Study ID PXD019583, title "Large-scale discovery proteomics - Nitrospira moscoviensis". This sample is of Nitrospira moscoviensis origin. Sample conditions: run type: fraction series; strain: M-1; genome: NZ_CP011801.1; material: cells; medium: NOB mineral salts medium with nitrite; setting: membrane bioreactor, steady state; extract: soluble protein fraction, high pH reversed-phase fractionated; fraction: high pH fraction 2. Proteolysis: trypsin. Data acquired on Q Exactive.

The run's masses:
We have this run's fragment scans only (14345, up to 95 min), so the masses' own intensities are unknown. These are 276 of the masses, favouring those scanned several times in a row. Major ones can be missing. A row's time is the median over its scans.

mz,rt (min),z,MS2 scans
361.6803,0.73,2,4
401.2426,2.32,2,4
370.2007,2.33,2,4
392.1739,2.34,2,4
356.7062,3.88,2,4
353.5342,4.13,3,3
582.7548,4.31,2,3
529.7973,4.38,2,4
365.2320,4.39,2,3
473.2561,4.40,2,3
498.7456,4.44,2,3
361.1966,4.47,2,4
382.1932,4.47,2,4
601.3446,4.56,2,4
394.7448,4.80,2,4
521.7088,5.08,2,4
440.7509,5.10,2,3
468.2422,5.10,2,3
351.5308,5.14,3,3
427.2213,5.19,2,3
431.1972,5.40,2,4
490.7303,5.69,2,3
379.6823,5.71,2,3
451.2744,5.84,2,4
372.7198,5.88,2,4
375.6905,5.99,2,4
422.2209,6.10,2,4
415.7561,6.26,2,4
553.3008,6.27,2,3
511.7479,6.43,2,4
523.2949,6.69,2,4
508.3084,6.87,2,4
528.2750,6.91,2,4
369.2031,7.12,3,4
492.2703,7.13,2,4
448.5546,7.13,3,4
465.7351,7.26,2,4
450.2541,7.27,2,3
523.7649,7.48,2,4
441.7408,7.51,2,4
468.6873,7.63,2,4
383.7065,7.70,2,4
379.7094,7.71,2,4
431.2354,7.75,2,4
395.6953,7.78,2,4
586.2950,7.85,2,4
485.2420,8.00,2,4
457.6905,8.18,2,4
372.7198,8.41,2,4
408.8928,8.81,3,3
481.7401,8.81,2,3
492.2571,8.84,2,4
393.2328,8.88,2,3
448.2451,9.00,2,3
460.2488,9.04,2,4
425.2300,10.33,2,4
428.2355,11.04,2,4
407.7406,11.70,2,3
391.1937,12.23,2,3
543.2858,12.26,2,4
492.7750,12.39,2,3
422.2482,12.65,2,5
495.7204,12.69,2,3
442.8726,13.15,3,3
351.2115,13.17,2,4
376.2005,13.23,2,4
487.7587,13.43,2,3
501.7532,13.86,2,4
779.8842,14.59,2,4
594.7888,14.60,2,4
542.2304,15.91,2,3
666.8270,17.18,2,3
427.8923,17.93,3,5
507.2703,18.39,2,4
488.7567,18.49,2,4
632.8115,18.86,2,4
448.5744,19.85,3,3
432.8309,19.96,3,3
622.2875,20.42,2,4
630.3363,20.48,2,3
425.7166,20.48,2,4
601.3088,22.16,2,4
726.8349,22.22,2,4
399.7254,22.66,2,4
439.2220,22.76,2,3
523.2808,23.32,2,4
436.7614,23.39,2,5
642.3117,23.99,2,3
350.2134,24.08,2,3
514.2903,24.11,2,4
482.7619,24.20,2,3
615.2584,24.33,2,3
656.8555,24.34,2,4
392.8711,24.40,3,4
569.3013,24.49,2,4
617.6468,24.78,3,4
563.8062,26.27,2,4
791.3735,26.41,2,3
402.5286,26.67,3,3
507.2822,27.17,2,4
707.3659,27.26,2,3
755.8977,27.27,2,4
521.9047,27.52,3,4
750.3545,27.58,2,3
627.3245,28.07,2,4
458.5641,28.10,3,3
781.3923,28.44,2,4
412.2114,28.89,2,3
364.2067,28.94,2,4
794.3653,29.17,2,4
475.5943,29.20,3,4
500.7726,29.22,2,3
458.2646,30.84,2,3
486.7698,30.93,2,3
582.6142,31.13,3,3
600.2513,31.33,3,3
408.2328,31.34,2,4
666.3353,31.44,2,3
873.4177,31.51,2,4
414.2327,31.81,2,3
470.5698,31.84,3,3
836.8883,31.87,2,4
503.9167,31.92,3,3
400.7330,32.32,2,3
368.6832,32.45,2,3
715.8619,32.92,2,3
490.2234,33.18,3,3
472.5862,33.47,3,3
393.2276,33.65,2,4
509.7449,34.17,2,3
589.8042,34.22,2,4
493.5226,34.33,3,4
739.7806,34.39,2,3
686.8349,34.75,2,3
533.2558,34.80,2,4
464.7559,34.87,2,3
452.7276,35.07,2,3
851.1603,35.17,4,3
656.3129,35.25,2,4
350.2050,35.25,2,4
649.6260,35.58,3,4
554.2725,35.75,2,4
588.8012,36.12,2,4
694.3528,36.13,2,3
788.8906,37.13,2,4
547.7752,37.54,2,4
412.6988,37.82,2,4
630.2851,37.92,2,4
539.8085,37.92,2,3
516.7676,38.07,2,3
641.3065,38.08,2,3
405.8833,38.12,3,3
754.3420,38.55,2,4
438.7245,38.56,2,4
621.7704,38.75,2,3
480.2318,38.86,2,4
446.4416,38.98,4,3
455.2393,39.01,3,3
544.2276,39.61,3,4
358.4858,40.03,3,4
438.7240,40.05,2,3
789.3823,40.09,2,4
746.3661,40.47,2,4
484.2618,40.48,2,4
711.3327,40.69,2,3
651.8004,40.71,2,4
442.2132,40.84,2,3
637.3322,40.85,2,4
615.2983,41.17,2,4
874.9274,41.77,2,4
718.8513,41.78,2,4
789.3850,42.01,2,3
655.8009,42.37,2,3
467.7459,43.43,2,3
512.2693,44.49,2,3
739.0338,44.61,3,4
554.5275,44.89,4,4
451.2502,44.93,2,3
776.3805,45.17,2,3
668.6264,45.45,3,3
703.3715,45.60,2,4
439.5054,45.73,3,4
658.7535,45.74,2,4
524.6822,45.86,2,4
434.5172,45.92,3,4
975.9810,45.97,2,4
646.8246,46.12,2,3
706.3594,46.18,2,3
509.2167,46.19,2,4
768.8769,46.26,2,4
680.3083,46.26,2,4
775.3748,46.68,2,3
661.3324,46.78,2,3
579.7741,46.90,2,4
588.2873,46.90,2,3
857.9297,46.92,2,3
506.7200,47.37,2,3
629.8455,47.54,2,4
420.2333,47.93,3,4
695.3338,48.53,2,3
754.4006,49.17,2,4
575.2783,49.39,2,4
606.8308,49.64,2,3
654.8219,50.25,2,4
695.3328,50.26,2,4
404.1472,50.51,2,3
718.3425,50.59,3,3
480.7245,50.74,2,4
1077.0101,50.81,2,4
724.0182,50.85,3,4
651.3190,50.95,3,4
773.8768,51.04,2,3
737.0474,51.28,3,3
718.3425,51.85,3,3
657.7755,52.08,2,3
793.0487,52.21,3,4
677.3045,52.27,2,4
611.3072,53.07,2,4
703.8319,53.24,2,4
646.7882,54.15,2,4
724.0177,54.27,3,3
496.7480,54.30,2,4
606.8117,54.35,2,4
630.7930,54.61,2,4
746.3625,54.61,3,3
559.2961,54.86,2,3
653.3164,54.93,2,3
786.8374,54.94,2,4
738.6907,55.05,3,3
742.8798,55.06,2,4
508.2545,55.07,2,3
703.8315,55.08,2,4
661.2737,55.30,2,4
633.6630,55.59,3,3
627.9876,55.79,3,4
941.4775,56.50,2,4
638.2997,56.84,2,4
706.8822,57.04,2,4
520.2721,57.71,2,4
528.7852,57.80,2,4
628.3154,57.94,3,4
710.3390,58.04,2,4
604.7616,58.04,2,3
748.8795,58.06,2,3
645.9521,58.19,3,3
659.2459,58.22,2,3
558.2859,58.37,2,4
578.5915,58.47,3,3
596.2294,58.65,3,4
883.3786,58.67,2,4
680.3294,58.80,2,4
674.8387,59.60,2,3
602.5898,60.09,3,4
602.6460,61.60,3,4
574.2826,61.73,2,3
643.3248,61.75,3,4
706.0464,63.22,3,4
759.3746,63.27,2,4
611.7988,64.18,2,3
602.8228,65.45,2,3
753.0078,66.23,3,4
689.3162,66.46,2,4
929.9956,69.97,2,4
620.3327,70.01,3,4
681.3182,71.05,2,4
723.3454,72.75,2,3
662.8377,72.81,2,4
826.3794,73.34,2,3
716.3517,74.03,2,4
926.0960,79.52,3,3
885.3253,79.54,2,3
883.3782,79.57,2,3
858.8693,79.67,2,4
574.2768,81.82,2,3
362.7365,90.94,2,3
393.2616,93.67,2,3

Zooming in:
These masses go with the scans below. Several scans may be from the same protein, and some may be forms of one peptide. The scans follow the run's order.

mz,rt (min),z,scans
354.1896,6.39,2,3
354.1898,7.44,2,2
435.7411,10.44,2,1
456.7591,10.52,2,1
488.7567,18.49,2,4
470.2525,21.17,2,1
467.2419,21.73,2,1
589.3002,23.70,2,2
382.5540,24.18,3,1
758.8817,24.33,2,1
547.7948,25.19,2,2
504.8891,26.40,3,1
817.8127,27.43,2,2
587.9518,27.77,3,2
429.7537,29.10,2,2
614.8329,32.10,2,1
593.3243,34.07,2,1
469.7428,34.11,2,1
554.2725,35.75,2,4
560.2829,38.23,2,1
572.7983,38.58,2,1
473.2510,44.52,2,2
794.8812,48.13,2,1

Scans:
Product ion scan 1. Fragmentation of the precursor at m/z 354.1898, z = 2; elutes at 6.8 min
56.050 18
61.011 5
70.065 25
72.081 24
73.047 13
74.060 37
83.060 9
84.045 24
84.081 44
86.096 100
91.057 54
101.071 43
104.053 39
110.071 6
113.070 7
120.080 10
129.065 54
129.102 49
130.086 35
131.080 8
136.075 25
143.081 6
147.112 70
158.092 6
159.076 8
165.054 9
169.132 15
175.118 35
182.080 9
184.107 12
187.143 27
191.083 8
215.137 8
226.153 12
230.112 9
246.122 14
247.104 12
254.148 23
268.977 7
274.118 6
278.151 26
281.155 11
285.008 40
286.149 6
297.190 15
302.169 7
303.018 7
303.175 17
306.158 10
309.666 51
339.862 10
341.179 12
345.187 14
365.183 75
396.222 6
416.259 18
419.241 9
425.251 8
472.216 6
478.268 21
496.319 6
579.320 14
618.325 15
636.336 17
Peptide matches:
* AGTISMK 0.99
From: Elongation factor G (fusA, A0A0K2G9I2)
Peak assignments:
mz,ion
74.060,immonium T
84.081,immonium K-17
86.096,immonium L/I
101.071,a2
104.053,immonium M
129.065,b2
129.102,y1-18
130.086,y1-17
131.080,int GT-28
147.112,y1
159.076,int GT
187.143,int TI-28
215.137,int TI
230.112,b3
278.151,y2
281.155,y5-18^2
302.169,int TIS
309.666,y6-18^2
345.187,precursor-18^2
365.183,y3
478.268,y4
579.320,y5
618.325,y6-18
636.336,y6

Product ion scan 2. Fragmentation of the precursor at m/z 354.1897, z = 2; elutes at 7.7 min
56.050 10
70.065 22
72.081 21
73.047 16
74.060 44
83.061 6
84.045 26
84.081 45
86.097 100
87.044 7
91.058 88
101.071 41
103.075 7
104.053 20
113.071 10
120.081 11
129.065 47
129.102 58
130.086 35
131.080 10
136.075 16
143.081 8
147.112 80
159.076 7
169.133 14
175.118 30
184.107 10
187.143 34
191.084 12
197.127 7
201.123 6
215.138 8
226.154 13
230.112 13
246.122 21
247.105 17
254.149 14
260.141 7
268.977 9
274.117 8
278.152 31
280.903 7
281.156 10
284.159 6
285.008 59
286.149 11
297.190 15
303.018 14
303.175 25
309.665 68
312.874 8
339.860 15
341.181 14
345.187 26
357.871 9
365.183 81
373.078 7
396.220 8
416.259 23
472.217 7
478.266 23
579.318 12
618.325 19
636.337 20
Same precursor as scan 1. Shared peaks include scan 1's b2, b3, y1, y2, y3, y4, y5 and y6.
Peptide matches:
* AGTISMK 0.99
From: Elongation factor G (fusA, A0A0K2G9I2)
Peak assignments:
mz,ion
74.060,immonium T
84.081,immonium K-17
86.097,immonium L/I
101.071,a2
104.053,immonium M
129.065,b2
129.102,y1-18
130.086,y1-17
131.080,int GT-28
147.112,y1
159.076,int GT
187.143,int TI-28
197.127,int TI-18
201.123,int IS
215.138,int TI
230.112,b3
260.141,y2-18
278.152,y2
281.156,y5-18^2
309.665,y6-18^2
345.187,precursor-18^2
365.183,y3
478.266,y4
579.318,y5
618.325,y6-18
636.337,y6

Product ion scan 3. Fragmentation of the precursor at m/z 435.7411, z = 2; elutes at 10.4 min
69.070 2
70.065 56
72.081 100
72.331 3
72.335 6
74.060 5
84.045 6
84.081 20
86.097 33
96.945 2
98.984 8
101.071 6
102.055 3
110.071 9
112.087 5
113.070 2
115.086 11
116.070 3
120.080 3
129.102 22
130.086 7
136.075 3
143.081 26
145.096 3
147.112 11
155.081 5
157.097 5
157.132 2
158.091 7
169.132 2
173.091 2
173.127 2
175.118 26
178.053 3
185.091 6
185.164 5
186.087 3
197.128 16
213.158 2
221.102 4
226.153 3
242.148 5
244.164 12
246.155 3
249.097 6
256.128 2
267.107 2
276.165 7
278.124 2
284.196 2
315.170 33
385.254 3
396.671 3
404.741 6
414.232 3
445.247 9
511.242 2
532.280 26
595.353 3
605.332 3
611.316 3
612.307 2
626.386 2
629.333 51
Peptide matches:
* AAVPSAQAR 0.99
From: Putative Efflux transporter, membrane fusion protein (NITMOv2_4292, A0A0K2GIH5)
Peak assignments:
mz,ion
70.065,immonium P
72.081,immonium V
84.045,immonium Q-17
101.071,immonium Q
112.087,immonium R-17
115.086,a2
143.081,b2
157.097,int PS-28
158.091,y1-17
169.132,int VP-28
175.118,y1
185.091,int PS
197.128,int VP
242.148,b3
246.155,y2
256.128,int PSA
315.170,y6^2
445.247,y4
532.280,y5
611.316,y6-18
612.307,y6-17
629.333,y6

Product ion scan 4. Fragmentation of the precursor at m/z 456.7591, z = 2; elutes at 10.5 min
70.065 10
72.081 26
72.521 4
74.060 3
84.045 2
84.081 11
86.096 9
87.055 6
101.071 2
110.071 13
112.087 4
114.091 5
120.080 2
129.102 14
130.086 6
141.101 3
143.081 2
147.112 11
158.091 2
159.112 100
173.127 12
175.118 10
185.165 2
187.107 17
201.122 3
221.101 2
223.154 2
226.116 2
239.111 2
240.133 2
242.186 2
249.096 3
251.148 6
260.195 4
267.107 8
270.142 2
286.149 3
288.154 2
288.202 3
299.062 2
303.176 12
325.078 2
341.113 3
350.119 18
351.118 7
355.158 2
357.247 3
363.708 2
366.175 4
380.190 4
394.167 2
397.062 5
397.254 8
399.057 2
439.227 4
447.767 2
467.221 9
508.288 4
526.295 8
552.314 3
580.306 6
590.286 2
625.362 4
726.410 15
Peptide matches:
* SVTVEHLK 0.99
From: Peptidase C14 caspase domain-containing protein (NITMOv2_3180, A0A0K2GFF4)
Peak assignments:
mz,ion
72.081,immonium V
74.060,immonium T
84.045,immonium E-18
84.081,immonium K-17
86.096,immonium L/I
110.071,immonium H
129.102,y1-18
130.086,y1-17
147.112,y1
159.112,a2
173.127,int VT-28
187.107,b2
201.122,int VT
223.154,int HL-28
239.111,int EH-28
242.186,y2-18
249.096,int EH-18
251.148,int HL
260.195,y2
267.107,int EH
270.142,b3-18
288.154,b3
363.708,y6^2
366.175,int VEH
380.190,int EHL
397.254,y3
467.221,int TVEH
508.288,y4-18
526.295,y4
625.362,y5
726.410,y6

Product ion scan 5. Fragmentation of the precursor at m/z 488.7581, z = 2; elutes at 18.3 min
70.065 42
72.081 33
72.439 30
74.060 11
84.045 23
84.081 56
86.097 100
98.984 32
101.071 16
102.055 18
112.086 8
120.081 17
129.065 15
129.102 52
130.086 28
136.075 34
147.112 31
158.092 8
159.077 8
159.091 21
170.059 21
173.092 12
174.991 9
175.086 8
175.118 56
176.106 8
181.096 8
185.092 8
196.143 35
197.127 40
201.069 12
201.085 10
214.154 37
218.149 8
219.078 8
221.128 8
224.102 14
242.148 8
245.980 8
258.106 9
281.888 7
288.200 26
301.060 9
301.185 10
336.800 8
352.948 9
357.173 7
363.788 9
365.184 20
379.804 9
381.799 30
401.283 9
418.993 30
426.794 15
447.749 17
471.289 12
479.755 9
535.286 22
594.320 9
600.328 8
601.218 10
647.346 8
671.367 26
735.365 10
Peptide matches:
* QIAEGIM[Oxidation]AK 0.99
From: Elongation factor G (fusA, A0A0K2G9I2)
Peak assignments:
mz,ion
84.045,immonium E-18
84.081,immonium K-17
86.097,immonium L/I
101.071,a1
102.055,immonium E
129.102,y1-18
130.086,y1-17
147.112,y1
214.154,a2
218.149,y2
242.148,b2
258.106,int AEG
301.185,y3-64
365.184,y3
471.289,y5-64
479.755,precursor-18^2
535.286,y5
594.320,b6-18
600.328,y6-64
671.367,y7-64
735.365,y7

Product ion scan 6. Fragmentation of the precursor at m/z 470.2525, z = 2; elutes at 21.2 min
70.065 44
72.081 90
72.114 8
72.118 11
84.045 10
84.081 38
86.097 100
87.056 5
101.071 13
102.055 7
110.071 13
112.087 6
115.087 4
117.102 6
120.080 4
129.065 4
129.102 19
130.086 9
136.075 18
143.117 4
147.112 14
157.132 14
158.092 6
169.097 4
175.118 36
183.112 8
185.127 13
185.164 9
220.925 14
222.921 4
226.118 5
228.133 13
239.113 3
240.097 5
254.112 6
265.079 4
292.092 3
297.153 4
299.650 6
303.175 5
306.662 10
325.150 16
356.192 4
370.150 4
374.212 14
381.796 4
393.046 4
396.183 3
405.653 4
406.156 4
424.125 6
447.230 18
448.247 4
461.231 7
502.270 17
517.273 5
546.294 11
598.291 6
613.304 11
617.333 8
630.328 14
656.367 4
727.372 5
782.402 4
Peptide matches:
* [Gln->pyro-Glu]-QVVQQAQR 0.99
From: Ribonuclease Y (rny, A0A0K2GHX4)
Peak assignments:
mz,ion
72.081,immonium V
84.045,a1
101.071,immonium Q
112.087,immonium R-17
158.092,y1-17
175.118,y1
183.112,a2
303.175,y2
356.192,int VQQ
374.212,y3
502.270,y4
613.304,y5-17
630.328,y5

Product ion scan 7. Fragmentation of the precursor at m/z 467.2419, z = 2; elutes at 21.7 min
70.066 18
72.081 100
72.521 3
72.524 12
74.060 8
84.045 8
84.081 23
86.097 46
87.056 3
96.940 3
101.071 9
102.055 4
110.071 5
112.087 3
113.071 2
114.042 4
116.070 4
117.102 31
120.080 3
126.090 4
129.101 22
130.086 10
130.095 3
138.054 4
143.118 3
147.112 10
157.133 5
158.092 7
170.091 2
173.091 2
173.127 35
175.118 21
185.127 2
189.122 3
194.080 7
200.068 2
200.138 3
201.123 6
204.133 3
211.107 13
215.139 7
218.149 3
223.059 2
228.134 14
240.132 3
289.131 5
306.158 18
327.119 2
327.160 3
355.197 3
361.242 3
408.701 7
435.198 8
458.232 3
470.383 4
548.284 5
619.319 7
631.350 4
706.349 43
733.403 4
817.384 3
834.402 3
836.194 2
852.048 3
Peptide matches:
* VQSAIEMR 0.99
From: Uridylate kinase (pyrH, A0A0K2GB29)
Peak assignments:
mz,ion
72.081,immonium V
84.045,immonium E-18
86.097,immonium L/I
101.071,immonium Q
102.055,immonium E
112.087,immonium R-17
157.133,int AI-28
158.092,y1-17
175.118,y1
185.127,int AI
200.138,a2
211.107,b2-17
228.134,b2
289.131,y2-17
306.158,y2
408.701,y7-18^2
435.198,y3
458.232,precursor-18^2
548.284,y4
619.319,y5
706.349,y6
817.384,y7-17
834.402,y7

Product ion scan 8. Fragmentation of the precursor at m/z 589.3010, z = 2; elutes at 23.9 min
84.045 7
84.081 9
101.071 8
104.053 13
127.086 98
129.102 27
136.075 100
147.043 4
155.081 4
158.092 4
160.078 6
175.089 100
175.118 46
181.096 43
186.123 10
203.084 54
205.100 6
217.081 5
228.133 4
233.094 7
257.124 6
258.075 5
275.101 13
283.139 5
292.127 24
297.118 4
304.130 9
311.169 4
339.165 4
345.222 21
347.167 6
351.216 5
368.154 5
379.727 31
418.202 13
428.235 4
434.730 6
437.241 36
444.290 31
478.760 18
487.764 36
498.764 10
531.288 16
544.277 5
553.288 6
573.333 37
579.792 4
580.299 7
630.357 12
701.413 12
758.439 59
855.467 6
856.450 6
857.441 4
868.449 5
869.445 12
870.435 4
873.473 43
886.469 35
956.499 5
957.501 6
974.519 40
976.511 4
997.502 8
Peptide matches:
* YQQGAVIAGDR 0.99
From: Proteasome subunit beta (prcB, A0A0K2GG69)
Peak assignments:
mz,ion
84.045,immonium Q-17
101.071,immonium Q
136.075,immonium Y
158.092,y1-17
175.118,y1
228.133,int GAV
257.124,int QGA
275.101,b2-17
292.127,b2
347.167,y3
418.202,y4
434.730,y9-18^2
498.764,y10-18^2
531.288,y5
580.299,precursor-18^2
630.357,y6
869.445,y9-17
870.435,b9-18
886.469,y9
997.502,y10-17

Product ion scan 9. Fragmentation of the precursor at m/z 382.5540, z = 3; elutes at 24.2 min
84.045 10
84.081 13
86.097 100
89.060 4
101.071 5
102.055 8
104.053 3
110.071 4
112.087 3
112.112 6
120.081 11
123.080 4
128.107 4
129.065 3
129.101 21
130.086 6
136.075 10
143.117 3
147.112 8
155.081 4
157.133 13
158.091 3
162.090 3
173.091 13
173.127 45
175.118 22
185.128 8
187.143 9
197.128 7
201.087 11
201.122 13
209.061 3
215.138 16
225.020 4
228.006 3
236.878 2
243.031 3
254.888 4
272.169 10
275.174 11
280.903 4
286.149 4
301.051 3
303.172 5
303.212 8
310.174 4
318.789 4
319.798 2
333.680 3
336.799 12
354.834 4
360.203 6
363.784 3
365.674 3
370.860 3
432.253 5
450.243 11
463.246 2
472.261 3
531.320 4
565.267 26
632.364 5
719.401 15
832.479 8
Peptide matches:
* LAELSTVEKR 0.99
From: Ribonuclease Y (rny, A0A0K2GHX4)
Peak assignments:
mz,ion
84.045,immonium E-18
84.081,immonium K-17
86.097,immonium L/I
102.055,immonium E
112.087,immonium R-17
157.133,a2
158.091,y1-17
175.118,y1
185.128,b2
303.212,y2
360.203,y6^2
432.253,y3
472.261,y8-18^2
531.320,y4
632.364,y5
719.401,y6
832.479,y7

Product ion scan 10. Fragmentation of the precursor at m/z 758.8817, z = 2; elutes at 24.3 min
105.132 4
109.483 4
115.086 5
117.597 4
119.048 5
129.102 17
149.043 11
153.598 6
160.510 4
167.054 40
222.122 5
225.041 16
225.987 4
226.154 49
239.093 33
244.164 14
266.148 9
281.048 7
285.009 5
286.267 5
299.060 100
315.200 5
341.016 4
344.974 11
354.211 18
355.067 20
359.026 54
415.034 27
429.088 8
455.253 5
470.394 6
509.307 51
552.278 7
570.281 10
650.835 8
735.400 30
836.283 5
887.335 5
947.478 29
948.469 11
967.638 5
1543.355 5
Peptide matches:
* DTPKQPDPEPPAPK 0.90
From: Uncharacterized protein (NITMOv2_0685, A0A0K2G822)
Peak assignments:
mz,ion
129.102,y1-18
226.154,y2-18
244.164,y2
266.148,int PPA
315.200,y3
354.211,int PKQ
509.307,y5
552.278,b5-18
570.281,b5
735.400,y7
947.478,y9

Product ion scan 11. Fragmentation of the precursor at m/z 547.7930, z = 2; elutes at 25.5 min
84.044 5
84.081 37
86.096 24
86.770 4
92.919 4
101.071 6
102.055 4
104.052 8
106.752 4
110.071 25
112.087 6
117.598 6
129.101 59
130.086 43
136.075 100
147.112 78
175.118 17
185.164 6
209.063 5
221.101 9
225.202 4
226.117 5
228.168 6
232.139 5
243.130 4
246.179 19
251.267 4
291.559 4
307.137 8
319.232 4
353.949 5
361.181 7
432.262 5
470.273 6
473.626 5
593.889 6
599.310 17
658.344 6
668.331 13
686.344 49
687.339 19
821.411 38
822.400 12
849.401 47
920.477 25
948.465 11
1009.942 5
Peptide matches:
* REALESYVK 0.99
From: Ribonuclease Y (rny, A0A0K2GHX4)
Peak assignments:
mz,ion
84.044,immonium E-18
84.081,immonium K-17
86.096,immonium L/I
102.055,immonium E
112.087,immonium R-17
129.101,y1-18
130.086,y1-17
136.075,immonium Y
147.112,y1
228.168,y2-18
243.130,int LE
246.179,y2
470.273,b4
599.310,b5
658.344,a6
668.331,b6-18
686.344,b6
821.411,a7
849.401,b7
920.477,y8-18
948.465,b8

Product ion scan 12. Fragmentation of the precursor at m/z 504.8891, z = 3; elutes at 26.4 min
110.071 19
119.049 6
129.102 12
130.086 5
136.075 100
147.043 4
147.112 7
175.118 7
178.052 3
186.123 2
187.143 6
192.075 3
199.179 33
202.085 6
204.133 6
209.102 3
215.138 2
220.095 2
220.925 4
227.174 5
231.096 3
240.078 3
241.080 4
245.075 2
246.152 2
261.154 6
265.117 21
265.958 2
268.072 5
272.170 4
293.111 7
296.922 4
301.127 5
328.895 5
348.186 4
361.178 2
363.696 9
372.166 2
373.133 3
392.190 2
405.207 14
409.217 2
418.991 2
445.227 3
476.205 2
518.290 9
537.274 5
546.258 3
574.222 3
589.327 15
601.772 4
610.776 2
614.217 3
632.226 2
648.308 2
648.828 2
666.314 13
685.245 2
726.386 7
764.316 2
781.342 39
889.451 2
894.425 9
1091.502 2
Peptide matches:
* YEESDYHAIGSGGK 0.99
From: Proteasome subunit beta (prcB, A0A0K2GG69)
Peak assignments:
mz,ion
110.071,immonium H
129.102,y1-18
130.086,y1-17
136.075,immonium Y
147.112,y1
186.123,y2-18
204.133,y2
209.102,int HA
261.154,y3
265.117,a2
293.111,b2
301.127,int YH
348.186,y4
363.696,y8^2
372.166,int YHA
405.207,y5
445.227,y9^2
518.290,y6
546.258,y11^2
589.327,y7
601.772,y12-18^2
610.776,y12^2
726.386,y8
889.451,y9
1091.502,y11
Probable second peptide in the scan: IIDEQYAR/2 at m/z 504.26, with y1 175.118, b2 227.174, y3 409.217, y4 537.274, y5 666.314, y6 781.342, y7 894.425

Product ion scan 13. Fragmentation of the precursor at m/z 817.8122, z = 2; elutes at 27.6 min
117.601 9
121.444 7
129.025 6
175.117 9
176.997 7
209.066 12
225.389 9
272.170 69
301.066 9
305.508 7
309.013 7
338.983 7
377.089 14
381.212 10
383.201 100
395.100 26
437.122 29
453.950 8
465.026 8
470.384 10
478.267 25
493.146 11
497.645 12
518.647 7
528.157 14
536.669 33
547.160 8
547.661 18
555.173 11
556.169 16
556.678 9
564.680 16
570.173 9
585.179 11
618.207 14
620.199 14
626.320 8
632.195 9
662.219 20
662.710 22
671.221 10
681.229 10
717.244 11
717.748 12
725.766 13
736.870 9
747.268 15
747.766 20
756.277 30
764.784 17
Peptide matches: unassigned

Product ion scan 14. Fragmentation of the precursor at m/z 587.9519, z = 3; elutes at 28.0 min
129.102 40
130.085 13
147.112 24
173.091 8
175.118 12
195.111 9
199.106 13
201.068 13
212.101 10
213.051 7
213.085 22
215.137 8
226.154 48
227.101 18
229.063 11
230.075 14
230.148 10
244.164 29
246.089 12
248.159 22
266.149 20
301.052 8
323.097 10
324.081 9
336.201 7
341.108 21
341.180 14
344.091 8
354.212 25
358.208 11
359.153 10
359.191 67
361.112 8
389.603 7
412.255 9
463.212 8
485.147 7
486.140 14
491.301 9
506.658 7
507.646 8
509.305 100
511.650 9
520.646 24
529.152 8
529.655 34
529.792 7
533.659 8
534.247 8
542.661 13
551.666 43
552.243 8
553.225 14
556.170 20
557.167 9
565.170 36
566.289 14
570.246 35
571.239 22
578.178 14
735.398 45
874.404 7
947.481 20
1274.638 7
Against scan 10, this peptide measures about 245.09 Da heavier. Shared peaks include scan 10's y2, y5, y7 and y9.
Peptide matches:
* MNDTPKQPDPEPPAPK 0.99
From: Uncharacterized protein (NITMOv2_0685, A0A0K2G822)
Peak assignments:
mz,ion
129.102,y1-18
130.085,y1-17
147.112,y1
226.154,y2-18
229.063,b2-17
244.164,y2
246.089,b2
266.149,int PPA
344.091,b3-17
354.212,int PKQ
361.112,b3
412.255,y4
509.305,y5
566.289,int PKQPD
735.398,y7
947.481,y9

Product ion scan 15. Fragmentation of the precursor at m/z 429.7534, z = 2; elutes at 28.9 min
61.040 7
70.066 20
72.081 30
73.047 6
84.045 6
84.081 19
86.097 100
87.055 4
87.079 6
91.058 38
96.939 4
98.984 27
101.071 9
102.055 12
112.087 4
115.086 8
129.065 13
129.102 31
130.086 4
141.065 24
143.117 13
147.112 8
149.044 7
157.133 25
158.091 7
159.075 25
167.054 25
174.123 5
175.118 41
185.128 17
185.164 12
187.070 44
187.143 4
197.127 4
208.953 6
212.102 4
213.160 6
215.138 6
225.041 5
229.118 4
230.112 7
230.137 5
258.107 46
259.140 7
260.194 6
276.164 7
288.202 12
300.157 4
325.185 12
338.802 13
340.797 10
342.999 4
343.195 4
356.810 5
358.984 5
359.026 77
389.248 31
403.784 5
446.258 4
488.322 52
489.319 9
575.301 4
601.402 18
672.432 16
Peptide matches:
* ADALVITR 0.99
From: Tetraacyldisaccharide 4'-kinase (lpxK, A0A0K2GG44)
Peak assignments:
mz,ion
72.081,immonium V
86.097,immonium L/I
112.087,immonium R-17
157.133,int AL-28
158.091,y1-17
159.075,a2
175.118,y1
185.128,int AL
185.164,int LV-28
187.070,b2
187.143,int IT-28
197.127,int IT-18
213.160,int LV
215.138,int IT
230.112,a3
258.107,b3
259.140,y2-17
276.164,y2
389.248,y3
488.322,y4
601.402,y5
672.432,y6

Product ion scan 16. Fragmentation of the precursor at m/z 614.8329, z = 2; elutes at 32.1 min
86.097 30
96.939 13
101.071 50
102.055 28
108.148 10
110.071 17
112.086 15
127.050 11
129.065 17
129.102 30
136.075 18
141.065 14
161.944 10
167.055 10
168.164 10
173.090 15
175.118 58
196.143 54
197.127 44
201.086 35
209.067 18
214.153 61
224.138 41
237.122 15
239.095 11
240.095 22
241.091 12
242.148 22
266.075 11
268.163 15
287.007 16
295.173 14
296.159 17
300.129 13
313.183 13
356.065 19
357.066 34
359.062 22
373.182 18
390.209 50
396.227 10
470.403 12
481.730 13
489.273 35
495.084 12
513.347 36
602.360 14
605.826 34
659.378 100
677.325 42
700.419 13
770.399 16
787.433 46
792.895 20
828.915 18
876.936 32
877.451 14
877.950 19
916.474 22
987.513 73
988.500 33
Peptide matches:
* QLAEQGLVSQR 0.99
From: Putative Efflux transporter, membrane fusion protein (NITMOv2_4292, A0A0K2GIH5)
Peak assignments:
mz,ion
86.097,immonium L/I
101.071,a1
102.055,immonium E
112.086,immonium R-17
173.090,int AE-28
175.118,y1
201.086,int AE
214.153,a2
224.138,b2-18
242.148,b2
295.173,b3-18
296.159,b3-17
313.183,b3
373.182,y3-17
390.209,y3
489.273,y4
602.360,y5
605.826,precursor-18^2
659.378,y6
770.399,y7-17
787.433,y7
916.474,y8
987.513,y9

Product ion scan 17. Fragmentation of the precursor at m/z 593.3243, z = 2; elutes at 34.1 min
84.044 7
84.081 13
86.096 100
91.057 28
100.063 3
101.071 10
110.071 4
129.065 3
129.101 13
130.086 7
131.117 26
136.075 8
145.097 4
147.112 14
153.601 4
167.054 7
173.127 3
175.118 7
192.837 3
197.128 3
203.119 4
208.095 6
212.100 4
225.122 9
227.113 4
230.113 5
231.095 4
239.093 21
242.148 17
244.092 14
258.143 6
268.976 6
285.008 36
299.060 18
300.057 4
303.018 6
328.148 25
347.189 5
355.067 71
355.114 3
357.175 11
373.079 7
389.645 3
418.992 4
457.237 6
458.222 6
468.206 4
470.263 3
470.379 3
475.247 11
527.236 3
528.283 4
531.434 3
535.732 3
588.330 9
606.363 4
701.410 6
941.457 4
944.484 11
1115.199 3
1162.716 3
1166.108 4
Peptide matches:
* LQDQLIQAEK 0.99
From: histidine kinase (NITMOv2_4093, A0A0K2GHQ3)
Peak assignments:
mz,ion
84.044,immonium E-18
84.081,immonium K-17
86.096,immonium L/I
101.071,immonium Q
129.101,y1-18
130.086,y1-17
147.112,y1
225.122,b2-17
242.148,b2
258.143,y2-18
347.189,y3
357.175,b3
457.237,y4-18
458.222,y4-17
468.206,b4-17
475.247,y4
588.330,y5
701.410,y6

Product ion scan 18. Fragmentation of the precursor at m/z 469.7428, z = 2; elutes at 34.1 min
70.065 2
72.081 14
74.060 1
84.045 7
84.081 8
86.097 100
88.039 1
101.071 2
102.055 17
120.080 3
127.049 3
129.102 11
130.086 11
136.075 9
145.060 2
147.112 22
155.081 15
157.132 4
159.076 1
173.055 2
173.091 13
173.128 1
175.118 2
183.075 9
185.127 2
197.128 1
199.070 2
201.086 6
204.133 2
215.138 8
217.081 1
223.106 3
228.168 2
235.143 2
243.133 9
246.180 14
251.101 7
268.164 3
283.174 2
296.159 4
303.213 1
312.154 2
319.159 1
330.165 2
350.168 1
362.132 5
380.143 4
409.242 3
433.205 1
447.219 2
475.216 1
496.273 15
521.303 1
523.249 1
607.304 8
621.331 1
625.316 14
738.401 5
Peptide matches:
* EALESYVK 0.99
From: Ribonuclease Y (rny, A0A0K2GHX4)
Peak assignments:
mz,ion
72.081,immonium V
84.045,immonium E-18
84.081,immonium K-17
86.097,immonium L/I
102.055,a1
129.102,y1-18
130.086,y1-17
136.075,immonium Y
147.112,y1
157.132,int AL-28
173.091,a2
183.075,b2-18
185.127,int AL
199.070,int ES-18
201.086,b2
215.138,int LE-28
217.081,int ES
223.106,int SY-28
228.168,y2-18
243.133,int LE
246.180,y2
251.101,int SY
296.159,b3-18
312.154,int LES-18
330.165,int LES
350.168,int SYV
362.132,int ESY-18
380.143,int ESY
409.242,y3
496.273,y4
607.304,y5-18
625.316,y5
738.401,y6

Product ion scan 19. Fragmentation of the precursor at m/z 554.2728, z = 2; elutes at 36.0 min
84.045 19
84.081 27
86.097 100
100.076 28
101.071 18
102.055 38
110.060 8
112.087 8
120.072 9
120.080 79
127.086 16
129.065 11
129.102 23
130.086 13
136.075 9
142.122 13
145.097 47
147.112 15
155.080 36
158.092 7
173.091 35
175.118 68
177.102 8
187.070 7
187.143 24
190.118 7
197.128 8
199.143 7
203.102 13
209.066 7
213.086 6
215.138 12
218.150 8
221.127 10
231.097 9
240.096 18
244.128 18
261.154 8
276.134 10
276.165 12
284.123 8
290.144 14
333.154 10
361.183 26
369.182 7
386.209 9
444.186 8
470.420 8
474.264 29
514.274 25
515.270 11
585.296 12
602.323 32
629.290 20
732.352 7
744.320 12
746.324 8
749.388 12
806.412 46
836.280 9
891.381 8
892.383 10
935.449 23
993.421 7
Peptide matches:
* ATEGFQIADR 0.99
From: Proteasome subunit beta (prcB, A0A0K2GG69)
Peak assignments:
mz,ion
84.045,immonium E-18
86.097,immonium L/I
101.071,immonium Q
102.055,immonium E
112.087,immonium R-17
120.080,immonium F
145.097,a2
155.080,b2-18
158.092,y1-17
173.091,b2
175.118,y1
187.070,int EG
203.102,int TE-28
213.086,int TE-18
231.097,int TE
276.134,int FQ
284.123,b3-18
290.144,y2
333.154,int GFQ
361.183,y3
474.264,y4
585.296,y5-17
602.323,y5
749.388,y6
806.412,y7
935.449,y8

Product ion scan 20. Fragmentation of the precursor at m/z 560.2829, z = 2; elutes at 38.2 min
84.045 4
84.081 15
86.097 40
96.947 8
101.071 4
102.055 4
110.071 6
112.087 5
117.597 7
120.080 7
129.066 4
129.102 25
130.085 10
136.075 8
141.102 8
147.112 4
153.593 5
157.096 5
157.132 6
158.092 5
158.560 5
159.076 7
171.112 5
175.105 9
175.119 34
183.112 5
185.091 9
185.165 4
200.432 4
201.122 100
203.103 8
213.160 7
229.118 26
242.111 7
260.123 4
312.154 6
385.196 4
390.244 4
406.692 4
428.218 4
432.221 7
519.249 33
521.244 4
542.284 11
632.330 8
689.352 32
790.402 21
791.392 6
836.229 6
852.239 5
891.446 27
Peptide matches:
* DITTGISAADR 0.99
From: Riboflavin biosynthesis protein RibBA (ribBA, A0A0K2G9V5)
Peak assignments:
mz,ion
86.097,immonium L/I
112.087,immonium R-17
158.092,y1-17
159.076,int TG
171.112,int GI
175.105,int TT-28
175.119,y1
185.091,int TT-18
201.122,a2
203.103,int TT
229.118,b2
242.111,int TTG-18
260.123,int TTG
312.154,b3-18
432.221,y4
519.249,y5
632.330,y6
689.352,y7
790.402,y8
891.446,y9

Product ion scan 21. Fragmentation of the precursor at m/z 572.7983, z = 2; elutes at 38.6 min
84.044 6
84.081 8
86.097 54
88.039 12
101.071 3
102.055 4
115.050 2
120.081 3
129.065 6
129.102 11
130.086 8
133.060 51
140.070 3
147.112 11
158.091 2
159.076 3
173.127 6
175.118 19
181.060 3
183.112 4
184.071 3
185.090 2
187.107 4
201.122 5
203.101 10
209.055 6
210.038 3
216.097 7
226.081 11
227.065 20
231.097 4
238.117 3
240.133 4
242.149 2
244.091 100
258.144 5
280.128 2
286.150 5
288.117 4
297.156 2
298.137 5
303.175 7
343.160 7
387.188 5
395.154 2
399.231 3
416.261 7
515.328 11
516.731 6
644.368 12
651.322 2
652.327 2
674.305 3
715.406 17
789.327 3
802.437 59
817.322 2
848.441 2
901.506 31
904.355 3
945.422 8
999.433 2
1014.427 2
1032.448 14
Peptide matches:
* DQVSAEVLQR 0.99
From: Putative Efflux transporter, membrane fusion protein (NITMOv2_4292, A0A0K2GIH5)
Peak assignments:
mz,ion
84.044,immonium E-18
86.097,immonium L/I
88.039,a1
101.071,immonium Q
102.055,immonium E
158.091,y1-17
159.076,int SA
175.118,y1
187.107,int VS
216.097,a2
226.081,b2-18
227.065,b2-17
240.133,int VSA-18
242.149,int LQ
244.091,b2
258.144,int VSA
286.150,y2-17
288.117,int SAE
303.175,y2
343.160,b3
387.188,int VSAE
399.231,y3-17
416.261,y3
515.328,y4
644.368,y5
715.406,y6
802.437,y7
901.506,y8

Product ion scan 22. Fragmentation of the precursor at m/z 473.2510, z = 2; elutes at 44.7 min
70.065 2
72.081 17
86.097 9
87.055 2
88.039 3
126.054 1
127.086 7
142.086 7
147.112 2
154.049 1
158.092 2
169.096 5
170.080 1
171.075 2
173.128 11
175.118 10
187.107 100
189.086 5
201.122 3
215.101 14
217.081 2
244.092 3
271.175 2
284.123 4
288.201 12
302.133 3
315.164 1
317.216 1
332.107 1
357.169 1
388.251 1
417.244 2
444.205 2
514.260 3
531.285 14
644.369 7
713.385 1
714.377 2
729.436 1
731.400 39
Peptide matches:
* DVSLNELR 0.99
From: N-acetyl-gamma-glutamyl-phosphate reductase (argC, A0A0K2GB54)
Peak assignments:
mz,ion
72.081,immonium V
86.097,immonium L/I
87.055,immonium N
88.039,a1
158.092,y1-17
173.128,int SL-28
175.118,y1
187.107,a2
201.122,int SL
215.101,b2
244.092,int NE
271.175,y2-17
284.123,b3-18
288.201,y2
302.133,b3
315.164,int SLN
417.244,y3
444.205,int SLNE
514.260,y4-17
531.285,y4
644.369,y5
713.385,y6-18
714.377,y6-17
731.400,y6

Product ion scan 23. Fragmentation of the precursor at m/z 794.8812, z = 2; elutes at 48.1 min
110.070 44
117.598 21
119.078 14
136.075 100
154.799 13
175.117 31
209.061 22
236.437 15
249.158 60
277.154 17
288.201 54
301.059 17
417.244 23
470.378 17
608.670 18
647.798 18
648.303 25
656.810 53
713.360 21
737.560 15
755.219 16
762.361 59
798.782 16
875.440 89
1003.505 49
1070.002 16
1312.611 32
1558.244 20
Peptide matches:
* YLN[Deamidated]GHQLTEDEIR 0.90
From: Elongation factor G (fusA, A0A0K2G9I2)
Peak assignments:
mz,ion
110.070,immonium H
136.075,immonium Y
175.117,y1
249.158,a2
277.154,b2
288.201,y2
417.244,y3
647.798,y11-18^2
648.303,y11-17^2
656.810,y11^2
762.361,y6
875.440,y7
1003.505,y8
1312.611,y11

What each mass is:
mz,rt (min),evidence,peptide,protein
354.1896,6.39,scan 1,AGTISMK,fusA
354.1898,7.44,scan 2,AGTISMK,fusA
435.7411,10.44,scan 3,AAVPSAQAR,"Putative Efflux transporter, membrane fusion protein (A0A0K2GIH5)"
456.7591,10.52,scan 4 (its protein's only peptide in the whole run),SVTVEHLK,Peptidase C14 caspase domain-containing protein (A0A0K2GFF4) (rests on one peptide)
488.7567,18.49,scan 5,QIAEGIM[Oxidation]AK,fusA
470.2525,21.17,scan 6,[Gln->pyro-Glu]-QVVQQAQR,rny
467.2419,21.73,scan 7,VQSAIEMR,pyrH
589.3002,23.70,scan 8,YQQGAVIAGDR,prcB
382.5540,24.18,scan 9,LAELSTVEKR,rny
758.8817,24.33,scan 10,DTPKQPDPEPPAPK,Uncharacterized protein (A0A0K2G822)
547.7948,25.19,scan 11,REALESYVK,rny
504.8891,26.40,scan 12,YEESDYHAIGSGGK,prcB
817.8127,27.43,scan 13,unassigned,-
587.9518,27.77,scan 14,MNDTPKQPDPEPPAPK,Uncharacterized protein (A0A0K2G822)
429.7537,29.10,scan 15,ADALVITR,lpxK
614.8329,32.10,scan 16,QLAEQGLVSQR,"Putative Efflux transporter, membrane fusion protein (A0A0K2GIH5)"
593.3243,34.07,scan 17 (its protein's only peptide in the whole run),LQDQLIQAEK,histidine kinase (A0A0K2GHQ3) (rests on one peptide)
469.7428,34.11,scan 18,EALESYVK,rny
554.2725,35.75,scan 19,ATEGFQIADR,prcB
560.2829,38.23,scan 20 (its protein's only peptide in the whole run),DITTGISAADR,ribBA (rests on one peptide)
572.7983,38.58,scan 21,DQVSAEVLQR,"Putative Efflux transporter, membrane fusion protein (A0A0K2GIH5)"
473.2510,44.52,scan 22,DVSLNELR,argC
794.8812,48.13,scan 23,YLN[Deamidated]GHQLTEDEIR,fusA

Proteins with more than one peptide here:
- Scans 1, 2, 5 and 23: 3 peptides of Elongation factor G (fusA, A0A0K2G9I2). These scans cover residues 230-242, 247-253 and 681-689 of its 693 residues.
- Scans 3, 16 and 21: 3 peptides of Putative Efflux transporter, membrane fusion protein (NITMOv2_4292, A0A0K2GIH5). These scans cover residues 171-179, 213-223 and 261-270 of its 478 residues.
- Scans 6, 9, 11 and 18: 4 peptides of Ribonuclease Y (rny, A0A0K2GHX4). These scans cover residues 55-62, 94-103 and 448-456 of its 533 residues.
- Scans 8, 12 and 19: 3 peptides of Proteasome subunit beta (prcB, A0A0K2GG69). These scans cover residues 62-72, 74-83 and 180-193 of its 275 residues.
- Scans 10 and 14: 2 peptides of Uncharacterized protein (NITMOv2_0685, A0A0K2G822). These scans cover residues 1-16 of its 57 residues.